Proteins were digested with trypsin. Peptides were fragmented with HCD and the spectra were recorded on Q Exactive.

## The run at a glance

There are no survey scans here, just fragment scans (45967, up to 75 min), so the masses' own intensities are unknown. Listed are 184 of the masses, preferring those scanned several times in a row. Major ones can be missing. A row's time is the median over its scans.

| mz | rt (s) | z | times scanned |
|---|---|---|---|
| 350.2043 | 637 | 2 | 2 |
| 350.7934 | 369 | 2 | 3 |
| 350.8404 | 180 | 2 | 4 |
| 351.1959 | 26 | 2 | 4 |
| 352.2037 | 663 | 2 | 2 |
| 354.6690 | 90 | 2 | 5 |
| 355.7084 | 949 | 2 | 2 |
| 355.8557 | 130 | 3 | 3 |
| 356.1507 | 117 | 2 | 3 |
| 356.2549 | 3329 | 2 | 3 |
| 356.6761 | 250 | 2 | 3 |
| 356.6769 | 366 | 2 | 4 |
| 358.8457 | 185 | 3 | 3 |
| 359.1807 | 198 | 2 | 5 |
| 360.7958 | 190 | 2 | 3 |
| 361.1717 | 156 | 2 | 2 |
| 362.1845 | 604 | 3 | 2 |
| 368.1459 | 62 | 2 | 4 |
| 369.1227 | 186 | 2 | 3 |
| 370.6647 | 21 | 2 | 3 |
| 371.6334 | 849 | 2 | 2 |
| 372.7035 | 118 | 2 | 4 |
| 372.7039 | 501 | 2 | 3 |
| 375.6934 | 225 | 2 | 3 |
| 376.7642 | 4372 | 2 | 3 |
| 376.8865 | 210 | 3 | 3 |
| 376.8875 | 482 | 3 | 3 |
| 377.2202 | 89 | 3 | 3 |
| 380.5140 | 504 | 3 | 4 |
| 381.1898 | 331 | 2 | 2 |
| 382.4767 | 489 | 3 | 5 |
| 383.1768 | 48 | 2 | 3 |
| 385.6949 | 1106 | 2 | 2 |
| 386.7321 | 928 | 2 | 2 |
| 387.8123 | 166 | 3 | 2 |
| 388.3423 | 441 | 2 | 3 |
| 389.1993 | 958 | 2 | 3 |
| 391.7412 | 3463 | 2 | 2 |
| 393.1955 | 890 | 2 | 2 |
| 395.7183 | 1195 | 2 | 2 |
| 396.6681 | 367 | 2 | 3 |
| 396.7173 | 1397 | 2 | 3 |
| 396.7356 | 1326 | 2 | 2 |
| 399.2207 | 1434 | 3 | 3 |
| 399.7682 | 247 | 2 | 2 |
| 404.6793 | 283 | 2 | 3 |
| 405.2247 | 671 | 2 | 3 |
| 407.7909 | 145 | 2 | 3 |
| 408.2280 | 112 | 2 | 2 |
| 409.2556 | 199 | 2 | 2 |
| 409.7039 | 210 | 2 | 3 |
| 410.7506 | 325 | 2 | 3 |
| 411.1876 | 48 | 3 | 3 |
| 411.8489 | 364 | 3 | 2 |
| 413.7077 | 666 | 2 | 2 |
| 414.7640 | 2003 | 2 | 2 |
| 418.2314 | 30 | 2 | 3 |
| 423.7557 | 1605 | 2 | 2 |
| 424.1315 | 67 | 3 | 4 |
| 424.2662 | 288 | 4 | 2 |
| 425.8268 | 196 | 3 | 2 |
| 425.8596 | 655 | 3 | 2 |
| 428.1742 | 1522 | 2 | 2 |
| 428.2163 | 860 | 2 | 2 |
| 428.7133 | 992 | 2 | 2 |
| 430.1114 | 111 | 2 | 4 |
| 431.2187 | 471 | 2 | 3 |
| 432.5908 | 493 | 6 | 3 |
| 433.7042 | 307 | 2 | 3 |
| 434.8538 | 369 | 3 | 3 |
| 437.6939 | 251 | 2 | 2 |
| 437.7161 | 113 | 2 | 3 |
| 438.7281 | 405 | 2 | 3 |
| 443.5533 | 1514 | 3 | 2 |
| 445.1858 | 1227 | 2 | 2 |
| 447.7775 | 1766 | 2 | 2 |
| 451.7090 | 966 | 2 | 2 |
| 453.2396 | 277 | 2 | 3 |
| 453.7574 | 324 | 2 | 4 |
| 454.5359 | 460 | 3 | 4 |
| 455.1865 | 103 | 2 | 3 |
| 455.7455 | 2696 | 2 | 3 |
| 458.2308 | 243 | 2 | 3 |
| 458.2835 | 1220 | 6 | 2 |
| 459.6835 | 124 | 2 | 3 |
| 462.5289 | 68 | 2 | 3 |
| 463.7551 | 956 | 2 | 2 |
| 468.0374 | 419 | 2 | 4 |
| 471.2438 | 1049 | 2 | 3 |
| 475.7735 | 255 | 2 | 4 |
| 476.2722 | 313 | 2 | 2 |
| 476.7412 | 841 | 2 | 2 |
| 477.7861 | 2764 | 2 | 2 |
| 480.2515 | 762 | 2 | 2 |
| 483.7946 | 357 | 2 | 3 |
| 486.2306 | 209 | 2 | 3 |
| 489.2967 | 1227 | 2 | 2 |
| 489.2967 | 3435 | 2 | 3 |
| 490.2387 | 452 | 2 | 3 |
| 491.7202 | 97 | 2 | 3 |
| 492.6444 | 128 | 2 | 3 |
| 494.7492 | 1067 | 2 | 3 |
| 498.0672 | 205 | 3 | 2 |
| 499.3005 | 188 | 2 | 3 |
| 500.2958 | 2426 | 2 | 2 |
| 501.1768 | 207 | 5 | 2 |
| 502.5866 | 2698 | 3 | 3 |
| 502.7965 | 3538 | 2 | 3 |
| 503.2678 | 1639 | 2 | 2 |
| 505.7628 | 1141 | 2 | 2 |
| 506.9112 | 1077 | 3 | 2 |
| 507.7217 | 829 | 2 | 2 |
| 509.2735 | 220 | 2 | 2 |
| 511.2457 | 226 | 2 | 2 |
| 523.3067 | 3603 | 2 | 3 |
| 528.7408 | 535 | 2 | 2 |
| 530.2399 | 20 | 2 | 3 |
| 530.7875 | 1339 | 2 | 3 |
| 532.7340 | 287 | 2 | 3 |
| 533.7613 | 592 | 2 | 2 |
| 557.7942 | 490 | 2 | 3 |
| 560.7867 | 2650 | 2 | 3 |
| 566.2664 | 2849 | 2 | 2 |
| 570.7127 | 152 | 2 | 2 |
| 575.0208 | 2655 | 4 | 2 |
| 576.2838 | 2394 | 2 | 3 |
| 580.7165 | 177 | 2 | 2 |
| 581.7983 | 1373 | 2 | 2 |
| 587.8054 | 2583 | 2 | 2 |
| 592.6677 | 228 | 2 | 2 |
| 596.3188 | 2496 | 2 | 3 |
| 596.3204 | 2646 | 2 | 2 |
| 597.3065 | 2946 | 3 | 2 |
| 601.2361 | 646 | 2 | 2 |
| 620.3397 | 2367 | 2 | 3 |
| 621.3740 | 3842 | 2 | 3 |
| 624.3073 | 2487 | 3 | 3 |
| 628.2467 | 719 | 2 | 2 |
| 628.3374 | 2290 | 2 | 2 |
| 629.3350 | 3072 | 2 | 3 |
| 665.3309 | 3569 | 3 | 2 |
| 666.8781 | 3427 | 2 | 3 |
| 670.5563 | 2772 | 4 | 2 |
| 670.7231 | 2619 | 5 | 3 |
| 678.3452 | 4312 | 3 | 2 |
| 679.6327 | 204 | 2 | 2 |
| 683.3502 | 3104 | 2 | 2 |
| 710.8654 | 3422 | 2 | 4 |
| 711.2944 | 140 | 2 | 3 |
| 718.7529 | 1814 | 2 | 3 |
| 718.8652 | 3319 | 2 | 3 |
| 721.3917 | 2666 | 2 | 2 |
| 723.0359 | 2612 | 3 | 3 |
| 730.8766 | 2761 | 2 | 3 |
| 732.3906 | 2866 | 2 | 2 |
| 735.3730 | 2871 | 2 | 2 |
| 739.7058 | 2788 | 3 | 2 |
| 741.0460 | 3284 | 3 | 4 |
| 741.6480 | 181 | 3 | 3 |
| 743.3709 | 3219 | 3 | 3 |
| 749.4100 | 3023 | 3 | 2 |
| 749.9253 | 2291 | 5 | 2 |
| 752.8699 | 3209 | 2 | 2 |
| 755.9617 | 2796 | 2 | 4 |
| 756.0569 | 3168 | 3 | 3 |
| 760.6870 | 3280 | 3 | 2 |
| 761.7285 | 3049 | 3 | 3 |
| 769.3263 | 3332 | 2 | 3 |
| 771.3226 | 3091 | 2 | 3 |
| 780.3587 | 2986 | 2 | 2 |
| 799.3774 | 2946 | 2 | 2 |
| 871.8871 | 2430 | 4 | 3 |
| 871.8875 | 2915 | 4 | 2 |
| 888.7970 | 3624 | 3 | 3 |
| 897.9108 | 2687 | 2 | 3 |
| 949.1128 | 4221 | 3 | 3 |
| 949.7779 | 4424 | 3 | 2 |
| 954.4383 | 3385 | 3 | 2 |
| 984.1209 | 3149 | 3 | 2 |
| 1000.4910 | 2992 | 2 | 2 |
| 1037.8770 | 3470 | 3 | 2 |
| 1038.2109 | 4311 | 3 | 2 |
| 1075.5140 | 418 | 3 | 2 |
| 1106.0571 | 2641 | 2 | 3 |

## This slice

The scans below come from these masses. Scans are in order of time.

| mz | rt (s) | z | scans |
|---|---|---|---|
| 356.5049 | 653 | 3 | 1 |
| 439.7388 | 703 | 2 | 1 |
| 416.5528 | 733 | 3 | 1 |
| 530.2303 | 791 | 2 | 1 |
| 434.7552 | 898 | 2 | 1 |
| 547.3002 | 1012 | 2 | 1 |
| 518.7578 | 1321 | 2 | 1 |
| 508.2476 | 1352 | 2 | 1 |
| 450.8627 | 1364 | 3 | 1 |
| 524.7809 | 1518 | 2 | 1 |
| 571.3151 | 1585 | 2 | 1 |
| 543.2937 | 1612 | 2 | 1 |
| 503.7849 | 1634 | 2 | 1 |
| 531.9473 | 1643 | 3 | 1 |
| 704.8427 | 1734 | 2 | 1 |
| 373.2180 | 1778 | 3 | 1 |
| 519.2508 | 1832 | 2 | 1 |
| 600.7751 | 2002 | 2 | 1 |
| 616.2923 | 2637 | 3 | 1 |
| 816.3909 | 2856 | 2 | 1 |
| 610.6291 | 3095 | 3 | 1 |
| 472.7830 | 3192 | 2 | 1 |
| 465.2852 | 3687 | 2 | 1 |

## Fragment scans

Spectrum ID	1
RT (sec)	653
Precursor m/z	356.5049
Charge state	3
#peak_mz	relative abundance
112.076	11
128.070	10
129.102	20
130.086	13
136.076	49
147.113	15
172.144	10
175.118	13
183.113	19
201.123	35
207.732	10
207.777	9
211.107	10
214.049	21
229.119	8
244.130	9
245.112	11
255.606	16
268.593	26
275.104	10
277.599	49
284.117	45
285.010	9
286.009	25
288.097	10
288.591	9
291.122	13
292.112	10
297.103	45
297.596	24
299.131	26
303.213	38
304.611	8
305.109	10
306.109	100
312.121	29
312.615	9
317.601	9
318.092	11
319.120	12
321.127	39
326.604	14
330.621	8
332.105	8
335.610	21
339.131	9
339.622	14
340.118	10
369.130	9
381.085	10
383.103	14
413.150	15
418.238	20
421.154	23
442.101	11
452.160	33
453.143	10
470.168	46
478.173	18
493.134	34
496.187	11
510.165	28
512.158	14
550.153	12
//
Identified fragments: none made
Proposed peptide: unknown

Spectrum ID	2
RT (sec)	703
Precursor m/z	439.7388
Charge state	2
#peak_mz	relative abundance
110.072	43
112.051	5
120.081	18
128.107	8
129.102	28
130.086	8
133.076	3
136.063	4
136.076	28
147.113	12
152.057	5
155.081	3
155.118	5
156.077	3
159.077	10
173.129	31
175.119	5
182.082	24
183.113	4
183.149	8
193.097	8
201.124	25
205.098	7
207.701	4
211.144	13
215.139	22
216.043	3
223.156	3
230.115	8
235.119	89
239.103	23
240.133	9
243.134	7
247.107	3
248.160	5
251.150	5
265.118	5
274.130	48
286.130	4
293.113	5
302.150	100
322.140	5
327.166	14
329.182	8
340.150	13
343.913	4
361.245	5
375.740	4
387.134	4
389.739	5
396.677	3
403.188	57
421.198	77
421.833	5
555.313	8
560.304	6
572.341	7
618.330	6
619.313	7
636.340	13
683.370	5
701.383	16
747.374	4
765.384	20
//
Identified fragments: 129.102: y1-H2O, 130.086: y1-NH3, 147.113: y1, 215.139: a2, 243.134: b2, 248.160: y2, 361.245: y3, 572.341: y5-CH4SO, 618.330: y5-H2O, 619.313: y5-NH3, 636.340: y5, 701.383: y6-CH4SO, 747.374: y6-H2O, 765.384: y6
Proposed peptide: IEQM(+15.99)LTK
Confidence: high

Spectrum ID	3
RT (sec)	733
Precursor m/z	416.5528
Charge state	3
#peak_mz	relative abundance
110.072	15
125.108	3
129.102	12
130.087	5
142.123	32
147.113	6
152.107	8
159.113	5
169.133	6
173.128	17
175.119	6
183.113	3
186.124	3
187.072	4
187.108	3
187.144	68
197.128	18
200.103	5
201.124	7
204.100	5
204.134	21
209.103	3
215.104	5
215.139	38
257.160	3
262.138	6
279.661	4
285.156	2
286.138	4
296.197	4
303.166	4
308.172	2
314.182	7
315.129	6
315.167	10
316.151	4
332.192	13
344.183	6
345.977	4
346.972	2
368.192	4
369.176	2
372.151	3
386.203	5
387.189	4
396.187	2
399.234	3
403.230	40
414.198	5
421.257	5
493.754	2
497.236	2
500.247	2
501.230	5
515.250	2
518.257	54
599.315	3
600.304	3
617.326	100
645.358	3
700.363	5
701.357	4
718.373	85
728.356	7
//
Identified fragments: 110.072: immonium H, 129.102: y1-H2O, 130.087: y1-NH3, 147.113: y1, 209.103: b2, 262.138: y2, 279.661: b5++, 308.172: b3, 344.183: b6++, 414.198: y7++, 421.257: b4, 493.754: b9++
Proposed peptide: HAVIHELADDK
Confidence: high

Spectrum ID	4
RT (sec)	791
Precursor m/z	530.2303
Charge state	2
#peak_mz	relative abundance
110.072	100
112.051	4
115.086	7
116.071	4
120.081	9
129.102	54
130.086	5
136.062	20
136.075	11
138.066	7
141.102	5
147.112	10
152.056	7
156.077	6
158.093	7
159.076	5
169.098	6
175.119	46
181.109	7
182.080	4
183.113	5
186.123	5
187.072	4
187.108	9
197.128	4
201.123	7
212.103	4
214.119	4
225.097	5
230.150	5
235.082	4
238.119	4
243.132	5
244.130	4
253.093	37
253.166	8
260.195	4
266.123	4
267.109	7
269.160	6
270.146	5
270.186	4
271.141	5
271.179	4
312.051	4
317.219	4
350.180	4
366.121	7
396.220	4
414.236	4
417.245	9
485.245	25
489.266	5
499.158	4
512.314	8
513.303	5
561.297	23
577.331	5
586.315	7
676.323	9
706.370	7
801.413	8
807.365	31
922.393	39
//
Identified fragments: 110.072: immonium H, 158.093: y1-NH3, 159.076: internal AD-CO, 175.119: y1, 183.113: internal SL-H2O, 187.072: internal AD, 201.123: internal SL, 225.097: a2, 235.082: b2-H2O, 253.093: b2, 366.121: b3-H2O, 499.158: b4, 561.297: y5, 676.323: y6, 807.365: y7, 922.393: y8
Proposed peptide: HDMDSLADR
Confidence: very high

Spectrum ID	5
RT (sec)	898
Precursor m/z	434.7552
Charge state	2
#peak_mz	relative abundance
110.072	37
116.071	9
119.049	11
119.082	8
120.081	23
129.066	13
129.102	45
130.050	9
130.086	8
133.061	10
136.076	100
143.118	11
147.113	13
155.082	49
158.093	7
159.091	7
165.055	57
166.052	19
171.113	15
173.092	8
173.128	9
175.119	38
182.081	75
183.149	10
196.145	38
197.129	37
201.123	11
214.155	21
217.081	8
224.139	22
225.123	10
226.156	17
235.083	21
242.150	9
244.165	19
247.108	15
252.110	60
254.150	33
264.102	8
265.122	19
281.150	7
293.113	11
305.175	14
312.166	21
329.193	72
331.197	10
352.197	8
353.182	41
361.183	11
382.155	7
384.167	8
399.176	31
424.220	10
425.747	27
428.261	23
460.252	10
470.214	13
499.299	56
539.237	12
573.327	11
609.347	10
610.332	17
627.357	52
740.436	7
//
Identified fragments: 158.093: y1-NH3, 175.119: y1, 214.155: a2, 224.139: b2-H2O, 225.123: b2-NH3, 242.150: b2, 254.150: internal VPG, 312.166: y3-NH3, 329.193: y3, 352.197: b3-H2O, 353.182: b3-NH3, 424.220: b4-NH3, 425.747: precursor-H2O++, 428.261: y4, 499.299: y5, 610.332: y6-NH3, 627.357: y6, 740.436: y7
Proposed peptide: QLQAVPGR
Confidence: very high

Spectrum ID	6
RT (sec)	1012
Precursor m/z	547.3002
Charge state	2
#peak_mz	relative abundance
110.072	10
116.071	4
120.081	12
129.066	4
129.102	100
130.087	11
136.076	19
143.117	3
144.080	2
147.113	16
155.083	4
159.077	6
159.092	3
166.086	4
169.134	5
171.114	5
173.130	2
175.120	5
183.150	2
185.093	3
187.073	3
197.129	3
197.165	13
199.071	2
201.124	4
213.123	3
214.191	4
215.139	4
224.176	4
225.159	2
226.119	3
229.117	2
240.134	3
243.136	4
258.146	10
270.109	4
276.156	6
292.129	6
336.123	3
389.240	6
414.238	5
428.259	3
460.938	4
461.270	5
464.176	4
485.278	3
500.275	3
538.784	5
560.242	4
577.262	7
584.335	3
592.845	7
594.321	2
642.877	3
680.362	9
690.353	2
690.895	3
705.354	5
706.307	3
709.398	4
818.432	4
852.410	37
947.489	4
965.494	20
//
Identified fragments: 129.102: y1-H2O, 130.087: y1-NH3, 136.076: immonium Y, 147.113: y1, 214.191: a2, 224.176: b2-H2O, 225.159: b2-NH3, 258.146: y2-H2O, 276.156: y2, 389.240: y3, 414.238: b4, 464.176: internal GDYQ, 500.275: y4-NH3, 538.784: precursor-NH3++, 680.362: y5, 705.354: b6, 852.410: y7, 947.489: b8, 965.494: y8
Proposed peptide: KIGDYQLEK
Confidence: very high

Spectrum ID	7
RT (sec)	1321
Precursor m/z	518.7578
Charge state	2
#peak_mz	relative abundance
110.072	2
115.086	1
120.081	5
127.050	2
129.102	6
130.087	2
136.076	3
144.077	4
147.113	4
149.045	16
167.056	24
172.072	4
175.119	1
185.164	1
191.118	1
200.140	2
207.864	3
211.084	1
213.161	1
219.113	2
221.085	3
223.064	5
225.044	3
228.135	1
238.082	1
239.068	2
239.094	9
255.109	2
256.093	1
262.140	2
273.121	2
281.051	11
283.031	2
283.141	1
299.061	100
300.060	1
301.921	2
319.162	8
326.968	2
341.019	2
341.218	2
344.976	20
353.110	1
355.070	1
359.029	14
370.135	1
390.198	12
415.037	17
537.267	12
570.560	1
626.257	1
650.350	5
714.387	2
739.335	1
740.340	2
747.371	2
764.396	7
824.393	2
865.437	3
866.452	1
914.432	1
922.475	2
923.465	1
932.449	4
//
Identified fragments: 120.081: immonium F, 129.102: y1-H2O, 130.087: y1-NH3, 144.077: a2, 147.113: y1, 172.072: b2, 255.109: b3-H2O, 256.093: b3-NH3, 262.140: y2, 273.121: b3, 319.162: y3, 370.135: b4-NH3, 390.198: y4, 537.267: y5, 650.350: y6, 747.371: y7-NH3, 764.396: y7, 865.437: y8
Proposed peptide: NGTNLFAGDK
Confidence: very high

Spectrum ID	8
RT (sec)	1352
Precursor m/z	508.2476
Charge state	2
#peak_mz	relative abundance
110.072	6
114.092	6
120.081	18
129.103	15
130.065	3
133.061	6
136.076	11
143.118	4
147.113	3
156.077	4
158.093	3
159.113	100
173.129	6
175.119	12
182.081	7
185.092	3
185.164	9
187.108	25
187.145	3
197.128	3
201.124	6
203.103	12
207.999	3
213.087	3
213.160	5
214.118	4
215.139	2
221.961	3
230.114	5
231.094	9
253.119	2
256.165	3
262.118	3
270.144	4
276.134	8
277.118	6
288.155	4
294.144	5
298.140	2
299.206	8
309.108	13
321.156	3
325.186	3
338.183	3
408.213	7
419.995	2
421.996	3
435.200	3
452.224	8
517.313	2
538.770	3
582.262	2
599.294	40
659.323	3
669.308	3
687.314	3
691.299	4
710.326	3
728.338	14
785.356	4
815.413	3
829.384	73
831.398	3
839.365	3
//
Identified fragments: 120.081: immonium F, 136.076: immonium Y, 158.093: y1-NH3, 159.113: a2, 173.129: internal VT-CO, 175.119: y1, 187.108: b2, 201.124: internal VT, 262.118: internal FN, 270.144: b3-H2O, 277.118: internal EF, 288.155: b3, 321.156: y2-NH3, 338.183: y2, 435.200: y3-NH3, 452.224: y3, 582.262: y4-NH3, 599.294: y4, 710.326: y5-H2O, 728.338: y5, 829.384: y6
Proposed peptide: SVTEFNYR
Confidence: very high

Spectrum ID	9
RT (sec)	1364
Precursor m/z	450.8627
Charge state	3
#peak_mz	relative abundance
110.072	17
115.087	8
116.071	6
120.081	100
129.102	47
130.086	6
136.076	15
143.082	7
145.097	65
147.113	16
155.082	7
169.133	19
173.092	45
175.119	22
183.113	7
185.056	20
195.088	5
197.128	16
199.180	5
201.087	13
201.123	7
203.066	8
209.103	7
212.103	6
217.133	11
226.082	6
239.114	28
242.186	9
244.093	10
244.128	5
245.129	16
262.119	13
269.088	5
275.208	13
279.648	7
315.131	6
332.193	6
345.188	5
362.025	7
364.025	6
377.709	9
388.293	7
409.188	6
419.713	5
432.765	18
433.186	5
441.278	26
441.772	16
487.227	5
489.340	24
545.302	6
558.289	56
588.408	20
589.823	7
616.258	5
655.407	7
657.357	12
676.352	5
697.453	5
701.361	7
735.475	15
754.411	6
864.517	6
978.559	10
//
Identified fragments: none made
Proposed peptide: unknown
Seems to contain ions of: TAAENEFVTLKK, 3+, precursor 450.91. Ions: 147.113: y1, 173.092: b2, 244.128: b3, 275.208: y2, 388.293: y3, 489.340: y4, 588.408: y5, 616.258: b6, 735.475: y6, 864.517: y7, 978.559: y8

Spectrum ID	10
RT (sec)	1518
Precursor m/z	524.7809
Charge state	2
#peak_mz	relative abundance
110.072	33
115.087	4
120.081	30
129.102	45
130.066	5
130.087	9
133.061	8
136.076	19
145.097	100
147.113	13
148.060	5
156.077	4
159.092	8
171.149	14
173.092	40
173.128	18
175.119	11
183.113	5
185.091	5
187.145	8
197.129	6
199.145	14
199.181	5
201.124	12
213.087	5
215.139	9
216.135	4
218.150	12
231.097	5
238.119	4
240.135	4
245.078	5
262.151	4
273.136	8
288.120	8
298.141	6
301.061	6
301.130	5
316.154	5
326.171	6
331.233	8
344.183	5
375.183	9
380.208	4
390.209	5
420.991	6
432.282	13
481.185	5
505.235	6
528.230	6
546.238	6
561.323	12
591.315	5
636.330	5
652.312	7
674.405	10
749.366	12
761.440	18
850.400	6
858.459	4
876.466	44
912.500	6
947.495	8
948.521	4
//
Identified fragments: 129.102: y1-H2O, 130.087: y1-NH3, 145.097: a2, 147.113: y1, 173.092: b2, 187.145: internal TL-CO, 197.129: internal TL-H2O, 201.124: y2-NH3, 213.087: internal ET-H2O, 215.139: internal TL, 218.150: y2, 231.097: internal ET, 288.120: b3, 326.171: internal LET-H2O, 331.233: y3, 344.183: internal LET, 432.282: y4, 561.323: y5, 674.405: y6, 761.440: y7, 858.459: y8-H2O, 876.466: y8, 947.495: y9
Proposed peptide: TADSLETLAK
Confidence: very high

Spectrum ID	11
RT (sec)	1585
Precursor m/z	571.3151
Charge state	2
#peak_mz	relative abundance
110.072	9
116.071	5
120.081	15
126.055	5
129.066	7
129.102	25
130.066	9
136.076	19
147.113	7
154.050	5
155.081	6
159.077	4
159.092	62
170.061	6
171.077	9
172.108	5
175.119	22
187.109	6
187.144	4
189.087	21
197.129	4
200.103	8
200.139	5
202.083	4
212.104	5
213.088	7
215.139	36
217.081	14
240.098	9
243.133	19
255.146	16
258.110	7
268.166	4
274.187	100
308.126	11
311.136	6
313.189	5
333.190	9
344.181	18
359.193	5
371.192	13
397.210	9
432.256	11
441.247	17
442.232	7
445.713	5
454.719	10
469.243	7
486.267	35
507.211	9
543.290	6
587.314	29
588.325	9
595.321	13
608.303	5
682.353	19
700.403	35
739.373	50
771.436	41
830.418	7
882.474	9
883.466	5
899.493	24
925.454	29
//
Identified fragments: 172.108: internal QA-CO, 175.119: y1, 200.103: internal QA, 213.088: internal PD, 215.139: a2, 240.098: internal EQ-H2O, 243.133: b2, 258.110: internal EQ, 274.187: y2, 313.189: internal QAL, 371.192: b3, 441.247: y8-H2O++, 442.232: b4, 469.243: y4-NH3, 486.267: y4, 587.314: y5, 700.403: y6, 771.436: y7, 882.474: y8-NH3, 899.493: y8
Proposed peptide: LEQALTPDVR
Confidence: very high

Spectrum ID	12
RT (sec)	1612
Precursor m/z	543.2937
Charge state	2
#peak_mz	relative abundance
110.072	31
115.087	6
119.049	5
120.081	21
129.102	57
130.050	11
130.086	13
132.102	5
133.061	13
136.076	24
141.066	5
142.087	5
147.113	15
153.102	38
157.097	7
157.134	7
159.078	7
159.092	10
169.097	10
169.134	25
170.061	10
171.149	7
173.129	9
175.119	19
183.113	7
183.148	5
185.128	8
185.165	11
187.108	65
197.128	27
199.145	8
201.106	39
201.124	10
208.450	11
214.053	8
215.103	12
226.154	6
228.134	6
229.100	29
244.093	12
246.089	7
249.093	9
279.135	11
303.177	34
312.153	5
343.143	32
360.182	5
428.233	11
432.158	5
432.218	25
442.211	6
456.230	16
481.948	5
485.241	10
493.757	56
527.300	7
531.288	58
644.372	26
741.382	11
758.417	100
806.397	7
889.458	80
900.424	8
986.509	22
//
Identified fragments: 169.134: a2, 175.119: y1, 197.128: b2, 201.106: internal PM-CO, 228.134: internal NI, 229.100: internal PM, 246.089: internal MN, 303.177: y2, 343.143: internal PMN, 432.218: y3, 442.211: b4, 456.230: internal PMNI, 485.241: y8-NH3++, 493.757: y8++, 531.288: y4, 644.372: y5, 741.382: y6-NH3, 758.417: y6, 889.458: y7, 986.509: y8
Proposed peptide: VPMNIVEQR
Confidence: very high

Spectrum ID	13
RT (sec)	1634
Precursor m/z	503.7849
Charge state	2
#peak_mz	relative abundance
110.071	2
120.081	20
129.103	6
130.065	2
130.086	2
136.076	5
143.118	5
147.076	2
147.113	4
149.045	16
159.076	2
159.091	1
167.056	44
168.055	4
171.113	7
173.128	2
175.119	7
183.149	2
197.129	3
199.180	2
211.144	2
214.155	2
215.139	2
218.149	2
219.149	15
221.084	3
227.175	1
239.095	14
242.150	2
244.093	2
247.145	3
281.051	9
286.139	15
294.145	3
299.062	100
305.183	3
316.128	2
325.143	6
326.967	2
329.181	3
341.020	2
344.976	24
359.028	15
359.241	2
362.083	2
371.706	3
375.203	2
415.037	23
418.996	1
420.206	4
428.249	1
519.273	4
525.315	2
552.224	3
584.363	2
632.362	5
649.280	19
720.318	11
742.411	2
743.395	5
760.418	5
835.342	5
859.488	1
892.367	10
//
Identified fragments: 120.081: immonium F, 129.103: y1-H2O, 130.086: y1-NH3, 147.113: y1, 218.149: y2, 219.149: a2, 247.145: b2, 305.183: y3, 371.706: y7-H2O++, 375.203: b3, 420.206: y4, 519.273: y5, 632.362: y6, 742.411: y7-H2O, 743.395: y7-NH3, 760.418: y7, 859.488: y8
Proposed peptide: FVQIVDSAK
Confidence: very high

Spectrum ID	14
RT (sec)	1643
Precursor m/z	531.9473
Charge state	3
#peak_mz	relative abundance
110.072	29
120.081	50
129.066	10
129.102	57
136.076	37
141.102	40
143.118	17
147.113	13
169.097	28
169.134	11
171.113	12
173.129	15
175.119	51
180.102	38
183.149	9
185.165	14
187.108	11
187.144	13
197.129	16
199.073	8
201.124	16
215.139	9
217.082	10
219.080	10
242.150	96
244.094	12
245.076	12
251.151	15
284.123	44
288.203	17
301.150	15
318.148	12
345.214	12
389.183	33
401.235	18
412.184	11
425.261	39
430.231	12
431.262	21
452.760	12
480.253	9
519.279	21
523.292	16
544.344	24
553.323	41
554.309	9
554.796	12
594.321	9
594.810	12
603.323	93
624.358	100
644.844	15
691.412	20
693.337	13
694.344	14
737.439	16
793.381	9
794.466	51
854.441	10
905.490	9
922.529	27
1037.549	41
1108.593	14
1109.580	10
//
Identified fragments: 110.072: immonium H, 129.066: b2, 141.102: internal PA-CO, 143.118: internal GL-CO, 169.097: internal PA, 171.113: internal GL, 175.119: y1, 242.150: b3, 244.094: internal DQ, 251.151: internal HL, 284.123: internal PAD, 288.203: y2, 318.148: internal GLM(+15.99), 389.183: b4, 412.184: internal PADQ, 425.261: y3, 519.279: y9++, 553.323: y4, 554.796: y10++, 594.321: y11-H2O++, 594.810: y11-NH3++, 603.323: y11++, 624.358: y5, 737.439: y6, 793.381: b9-CH4SO, 794.466: y7, 905.490: y8-NH3, 922.529: y8, 1037.549: y9, 1108.593: y10
Proposed peptide: AGLM(+15.99)PADQGIAQHLR
Confidence: very high

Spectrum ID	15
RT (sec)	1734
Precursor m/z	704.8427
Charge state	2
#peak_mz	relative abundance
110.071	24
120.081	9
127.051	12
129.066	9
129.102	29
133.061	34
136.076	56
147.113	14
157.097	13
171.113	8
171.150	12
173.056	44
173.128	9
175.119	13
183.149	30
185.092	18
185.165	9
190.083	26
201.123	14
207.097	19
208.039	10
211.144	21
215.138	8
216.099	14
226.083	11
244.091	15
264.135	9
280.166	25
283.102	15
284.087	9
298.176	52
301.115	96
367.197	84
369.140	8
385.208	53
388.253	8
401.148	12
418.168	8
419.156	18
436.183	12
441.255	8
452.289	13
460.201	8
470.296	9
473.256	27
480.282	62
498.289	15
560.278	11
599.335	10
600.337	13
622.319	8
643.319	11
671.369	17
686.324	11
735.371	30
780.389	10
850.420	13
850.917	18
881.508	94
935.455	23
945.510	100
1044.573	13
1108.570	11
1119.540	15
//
Identified fragments: 129.102: y1-H2O, 136.076: immonium Y, 147.113: y1, 173.056: b2, 283.102: b3-H2O, 284.087: b3-NH3, 301.115: b3, 388.253: y4, 441.255: y9-CH4SO++, 473.256: y9++, 600.337: y6-CH4SO, 671.369: y7-CH4SO, 735.371: y7, 881.508: y9-CH4SO, 945.510: y9, 1044.573: y10-CH4SO, 1108.570: y10
Proposed peptide: GDQYPIAM(+15.99)EGALK
Confidence: very high

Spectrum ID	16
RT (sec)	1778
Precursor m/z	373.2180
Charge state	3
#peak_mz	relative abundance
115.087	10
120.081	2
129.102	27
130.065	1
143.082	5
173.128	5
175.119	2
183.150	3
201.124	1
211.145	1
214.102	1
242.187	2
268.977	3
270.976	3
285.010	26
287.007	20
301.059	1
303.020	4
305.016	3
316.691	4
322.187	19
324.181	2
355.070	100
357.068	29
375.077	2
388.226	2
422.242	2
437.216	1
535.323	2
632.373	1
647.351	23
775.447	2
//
Identified fragments: 115.087: a2, 120.081: immonium F, 143.082: b2, 175.119: y1, 322.187: y2, 324.181: y5++, 388.226: y6++, 437.216: y3, 647.351: y5, 775.447: y6
Proposed peptide: AASLKPLDFR
Confidence: very high

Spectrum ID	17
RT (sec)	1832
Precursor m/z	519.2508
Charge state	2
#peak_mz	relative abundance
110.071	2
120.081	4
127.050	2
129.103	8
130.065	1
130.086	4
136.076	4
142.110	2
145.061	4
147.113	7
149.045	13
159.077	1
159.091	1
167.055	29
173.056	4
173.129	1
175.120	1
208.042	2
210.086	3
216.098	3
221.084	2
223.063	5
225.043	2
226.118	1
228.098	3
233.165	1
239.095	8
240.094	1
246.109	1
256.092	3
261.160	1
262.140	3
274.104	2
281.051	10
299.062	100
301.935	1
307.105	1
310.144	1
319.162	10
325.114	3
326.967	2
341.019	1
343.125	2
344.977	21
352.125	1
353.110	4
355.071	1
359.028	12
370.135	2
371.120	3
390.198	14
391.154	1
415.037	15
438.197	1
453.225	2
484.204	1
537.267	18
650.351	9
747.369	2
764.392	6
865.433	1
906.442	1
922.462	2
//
Compared with scan 7, the neutral mass is about 0.99 Da heavier. The peaks in common include scan 7's y1, y2, y3, y4, y5, y6 and y7. Shifted by that mass: scan 7's b2 to 173.056, b3 to 274.104.
Identified fragments: 120.081: immonium F, 129.103: y1-H2O, 130.086: y1-NH3, 145.061: a2, 147.113: y1, 173.056: b2, 246.109: a3, 256.092: b3-H2O, 262.140: y2, 274.104: b3, 319.162: y3, 370.135: b4-H2O, 371.120: b4-NH3, 390.198: y4, 453.225: y9-NH3++, 484.204: b5-NH3, 537.267: y5, 650.351: y6, 747.369: y7-NH3, 764.392: y7, 922.462: y9
Proposed peptide: N(+0.98)GTNLFAGDK
Confidence: very high

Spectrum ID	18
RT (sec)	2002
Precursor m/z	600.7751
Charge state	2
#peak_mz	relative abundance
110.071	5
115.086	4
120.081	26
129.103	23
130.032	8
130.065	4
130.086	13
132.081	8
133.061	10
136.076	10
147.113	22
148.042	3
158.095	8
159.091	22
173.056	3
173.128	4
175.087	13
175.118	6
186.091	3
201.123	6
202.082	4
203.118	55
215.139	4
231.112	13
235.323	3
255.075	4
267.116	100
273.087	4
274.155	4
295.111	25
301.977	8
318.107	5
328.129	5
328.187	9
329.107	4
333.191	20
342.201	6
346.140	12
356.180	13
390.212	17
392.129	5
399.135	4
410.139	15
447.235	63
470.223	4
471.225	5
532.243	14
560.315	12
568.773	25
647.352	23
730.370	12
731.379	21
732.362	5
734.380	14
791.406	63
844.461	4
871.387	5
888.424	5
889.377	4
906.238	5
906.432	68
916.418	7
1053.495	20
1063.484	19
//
Identified fragments: 120.081: immonium F, 129.103: y1-H2O, 130.086: y1-NH3, 147.113: y1, 159.091: immonium W, 173.056: internal DG, 173.128: internal SI-CO, 201.123: internal SI, 231.112: b2-CH4SO, 267.116: a2, 295.111: b2, 333.191: y2, 346.140: b3-CH4SO, 390.212: y3, 392.129: b3-H2O, 410.139: b3, 447.235: y4, 560.315: y5, 568.773: precursor-CH4SO++, 647.352: y6, 734.380: y7, 791.406: y8, 888.424: y9-H2O, 906.432: y9, 1053.495: y10
Proposed peptide: M(+15.99)FDGSSIGGWK
Confidence: very high

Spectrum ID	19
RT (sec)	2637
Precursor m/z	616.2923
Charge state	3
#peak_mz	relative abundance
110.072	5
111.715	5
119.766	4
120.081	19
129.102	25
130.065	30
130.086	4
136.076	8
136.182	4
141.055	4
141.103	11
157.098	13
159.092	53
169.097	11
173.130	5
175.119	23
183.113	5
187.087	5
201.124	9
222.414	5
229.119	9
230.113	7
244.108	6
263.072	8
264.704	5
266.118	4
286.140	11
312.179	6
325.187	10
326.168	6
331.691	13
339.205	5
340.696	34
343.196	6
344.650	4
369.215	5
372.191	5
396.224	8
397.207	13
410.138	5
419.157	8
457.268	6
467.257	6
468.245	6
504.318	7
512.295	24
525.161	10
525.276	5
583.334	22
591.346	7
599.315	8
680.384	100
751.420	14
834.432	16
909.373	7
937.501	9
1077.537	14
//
Identified fragments: 110.072: immonium H, 120.081: immonium F, 129.102: internal GV-CO, 141.103: internal AP-CO, 157.098: internal GV, 159.092: immonium W, 169.097: internal AP, 175.119: y1, 201.124: a2, 229.119: b2, 263.072: internal M(+15.99)D, 286.140: b3, 312.179: y2, 331.691: y6-H2O++, 340.696: y6++, 369.215: internal PATV, 410.138: internal M(+15.99)DF, 419.157: internal DGVM(+15.99), 468.245: b5-CH4SO, 512.295: y4, 583.334: y5, 680.384: y6, 751.420: y7, 909.373: b8, 937.501: y8
Proposed peptide: IDGVM(+15.99)DFDWAPATVHR picked at isotope +1
Confidence: very high

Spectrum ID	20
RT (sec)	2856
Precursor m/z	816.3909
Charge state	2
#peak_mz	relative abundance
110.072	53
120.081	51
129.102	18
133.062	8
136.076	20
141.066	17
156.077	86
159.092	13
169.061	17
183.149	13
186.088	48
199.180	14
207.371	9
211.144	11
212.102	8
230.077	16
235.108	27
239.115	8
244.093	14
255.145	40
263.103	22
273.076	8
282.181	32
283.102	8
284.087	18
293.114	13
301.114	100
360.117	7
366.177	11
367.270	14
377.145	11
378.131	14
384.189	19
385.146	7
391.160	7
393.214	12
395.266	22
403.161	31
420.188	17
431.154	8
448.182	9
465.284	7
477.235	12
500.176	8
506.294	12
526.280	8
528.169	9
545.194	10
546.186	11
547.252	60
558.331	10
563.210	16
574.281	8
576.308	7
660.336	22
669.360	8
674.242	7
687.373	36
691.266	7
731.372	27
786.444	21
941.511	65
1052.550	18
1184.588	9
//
Identified fragments: 110.072: immonium H, 120.081: immonium F, 136.076: immonium Y, 156.077: y1, 169.061: b2-NH3, 183.149: internal PI-CO, 186.088: b2, 211.144: internal PI, 230.077: internal ND, 235.108: internal DF-CO, 244.093: internal DQ, 255.145: y2, 263.103: internal DF, 282.181: internal PIA, 283.102: b3-H2O, 284.087: b3-NH3, 293.114: internal YE, 301.114: b3, 366.177: y3-H2O, 377.145: internal NDF, 378.131: internal DFD, 384.189: y3, 391.160: internal FDQ, 395.266: internal PIAI, 420.188: a4, 431.154: b4-NH3, 448.182: b4, 477.235: internal AIYE, 526.280: y9-H2O++, 545.194: b5-H2O, 546.186: b5-NH3, 547.252: y4, 558.331: internal PIAIY, 563.210: b5, 660.336: y5, 674.242: b6-NH3, 687.373: internal PIAIYE, 691.266: b6, 731.372: y6, 941.511: y8, 1052.550: y9-NH3, 1184.588: y10
Proposed peptide: ANDFDQPIAIYEVH
Confidence: very high

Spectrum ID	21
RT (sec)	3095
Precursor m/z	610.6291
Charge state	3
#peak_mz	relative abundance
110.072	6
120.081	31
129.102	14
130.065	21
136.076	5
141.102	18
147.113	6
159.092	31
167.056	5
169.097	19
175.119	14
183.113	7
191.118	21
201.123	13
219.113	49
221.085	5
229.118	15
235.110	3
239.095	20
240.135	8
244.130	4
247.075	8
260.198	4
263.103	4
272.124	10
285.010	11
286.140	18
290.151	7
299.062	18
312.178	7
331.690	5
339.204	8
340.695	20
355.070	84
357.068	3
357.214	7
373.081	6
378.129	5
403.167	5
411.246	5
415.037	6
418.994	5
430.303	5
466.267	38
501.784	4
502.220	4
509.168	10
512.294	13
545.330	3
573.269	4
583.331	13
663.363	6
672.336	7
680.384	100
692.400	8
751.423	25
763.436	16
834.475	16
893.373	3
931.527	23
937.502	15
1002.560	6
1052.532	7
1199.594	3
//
Identified fragments: 110.072: immonium H, 120.081: immonium F, 159.092: immonium W, 175.119: y1, 201.123: a2, 229.118: b2, 240.135: internal APA, 272.124: internal DGV, 286.140: b3, 312.178: y2, 331.690: y6-H2O++, 340.695: y6++, 378.129: internal DFD, 403.167: internal DGVM, 411.246: y3, 509.168: internal MDFD, 512.294: y4, 583.331: y5, 663.363: y6-NH3, 680.384: y6, 751.423: y7, 893.373: b8, 937.502: y8, 1052.532: y9, 1199.594: y10
Proposed peptide: IDGVMDFDWAPATVHR
Confidence: very high
Another precursor seems to contribute: FAAPAAFDAVLK, 2+, precursor 610.84. Ions: 147.113: y1, 219.113: b2, 260.198: y2, 290.151: b3, 430.303: y4, 545.330: y5, 692.400: y6, 763.436: y7, 834.475: y8, 931.527: y9, 1002.560: y10

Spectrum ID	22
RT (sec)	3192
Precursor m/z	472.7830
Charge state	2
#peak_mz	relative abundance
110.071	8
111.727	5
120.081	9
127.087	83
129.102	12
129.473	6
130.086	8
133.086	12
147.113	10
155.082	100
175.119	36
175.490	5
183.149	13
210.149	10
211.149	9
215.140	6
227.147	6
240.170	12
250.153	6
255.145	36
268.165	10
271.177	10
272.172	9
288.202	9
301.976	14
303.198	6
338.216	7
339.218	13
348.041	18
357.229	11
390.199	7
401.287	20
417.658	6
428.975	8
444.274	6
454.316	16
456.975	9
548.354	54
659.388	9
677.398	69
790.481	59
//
Identified fragments: 120.081: immonium F, 127.087: a2, 155.082: b2, 175.119: y1, 240.170: a3, 250.153: b3-H2O, 268.165: b3, 271.177: y2-NH3, 288.202: y2, 401.287: y3, 444.274: y7++, 548.354: y4, 659.388: y5-H2O, 677.398: y5, 790.481: y6
Proposed peptide: GPLEFILR
Confidence: very high

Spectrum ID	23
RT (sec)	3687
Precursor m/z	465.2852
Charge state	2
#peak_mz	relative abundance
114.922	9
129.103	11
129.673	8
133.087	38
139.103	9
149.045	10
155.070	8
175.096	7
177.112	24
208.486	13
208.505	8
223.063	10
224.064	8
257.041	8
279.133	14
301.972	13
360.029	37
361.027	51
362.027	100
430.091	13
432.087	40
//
Identified fragments: none made
Proposed peptide: no peptide assigned

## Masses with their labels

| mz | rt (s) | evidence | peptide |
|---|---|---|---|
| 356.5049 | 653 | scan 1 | unknown |
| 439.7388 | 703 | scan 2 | IEQM(+15.99)LTK |
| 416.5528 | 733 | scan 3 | HAVIHELADDK |
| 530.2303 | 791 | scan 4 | HDMDSLADR |
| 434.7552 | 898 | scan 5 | QLQAVPGR |
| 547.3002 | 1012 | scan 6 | KIGDYQLEK |
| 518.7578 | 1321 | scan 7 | NGTNLFAGDK |
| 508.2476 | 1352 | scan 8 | SVTEFNYR |
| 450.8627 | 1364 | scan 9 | unknown |
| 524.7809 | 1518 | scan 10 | TADSLETLAK |
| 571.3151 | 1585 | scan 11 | LEQALTPDVR |
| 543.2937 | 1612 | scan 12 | VPMNIVEQR |
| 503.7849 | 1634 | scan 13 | FVQIVDSAK |
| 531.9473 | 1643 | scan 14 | AGLM(+15.99)PADQGIAQHLR |
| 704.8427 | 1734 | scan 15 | GDQYPIAM(+15.99)EGALK |
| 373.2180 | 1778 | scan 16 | AASLKPLDFR |
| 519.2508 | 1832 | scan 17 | N(+0.98)GTNLFAGDK |
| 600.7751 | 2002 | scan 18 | M(+15.99)FDGSSIGGWK |
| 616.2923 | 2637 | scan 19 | IDGVM(+15.99)DFDWAPATVHR picked at isotope +1 |
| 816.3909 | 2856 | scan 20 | ANDFDQPIAIYEVH |
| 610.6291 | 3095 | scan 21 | IDGVMDFDWAPATVHR |
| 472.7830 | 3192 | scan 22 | GPLEFILR |
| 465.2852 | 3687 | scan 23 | unknown |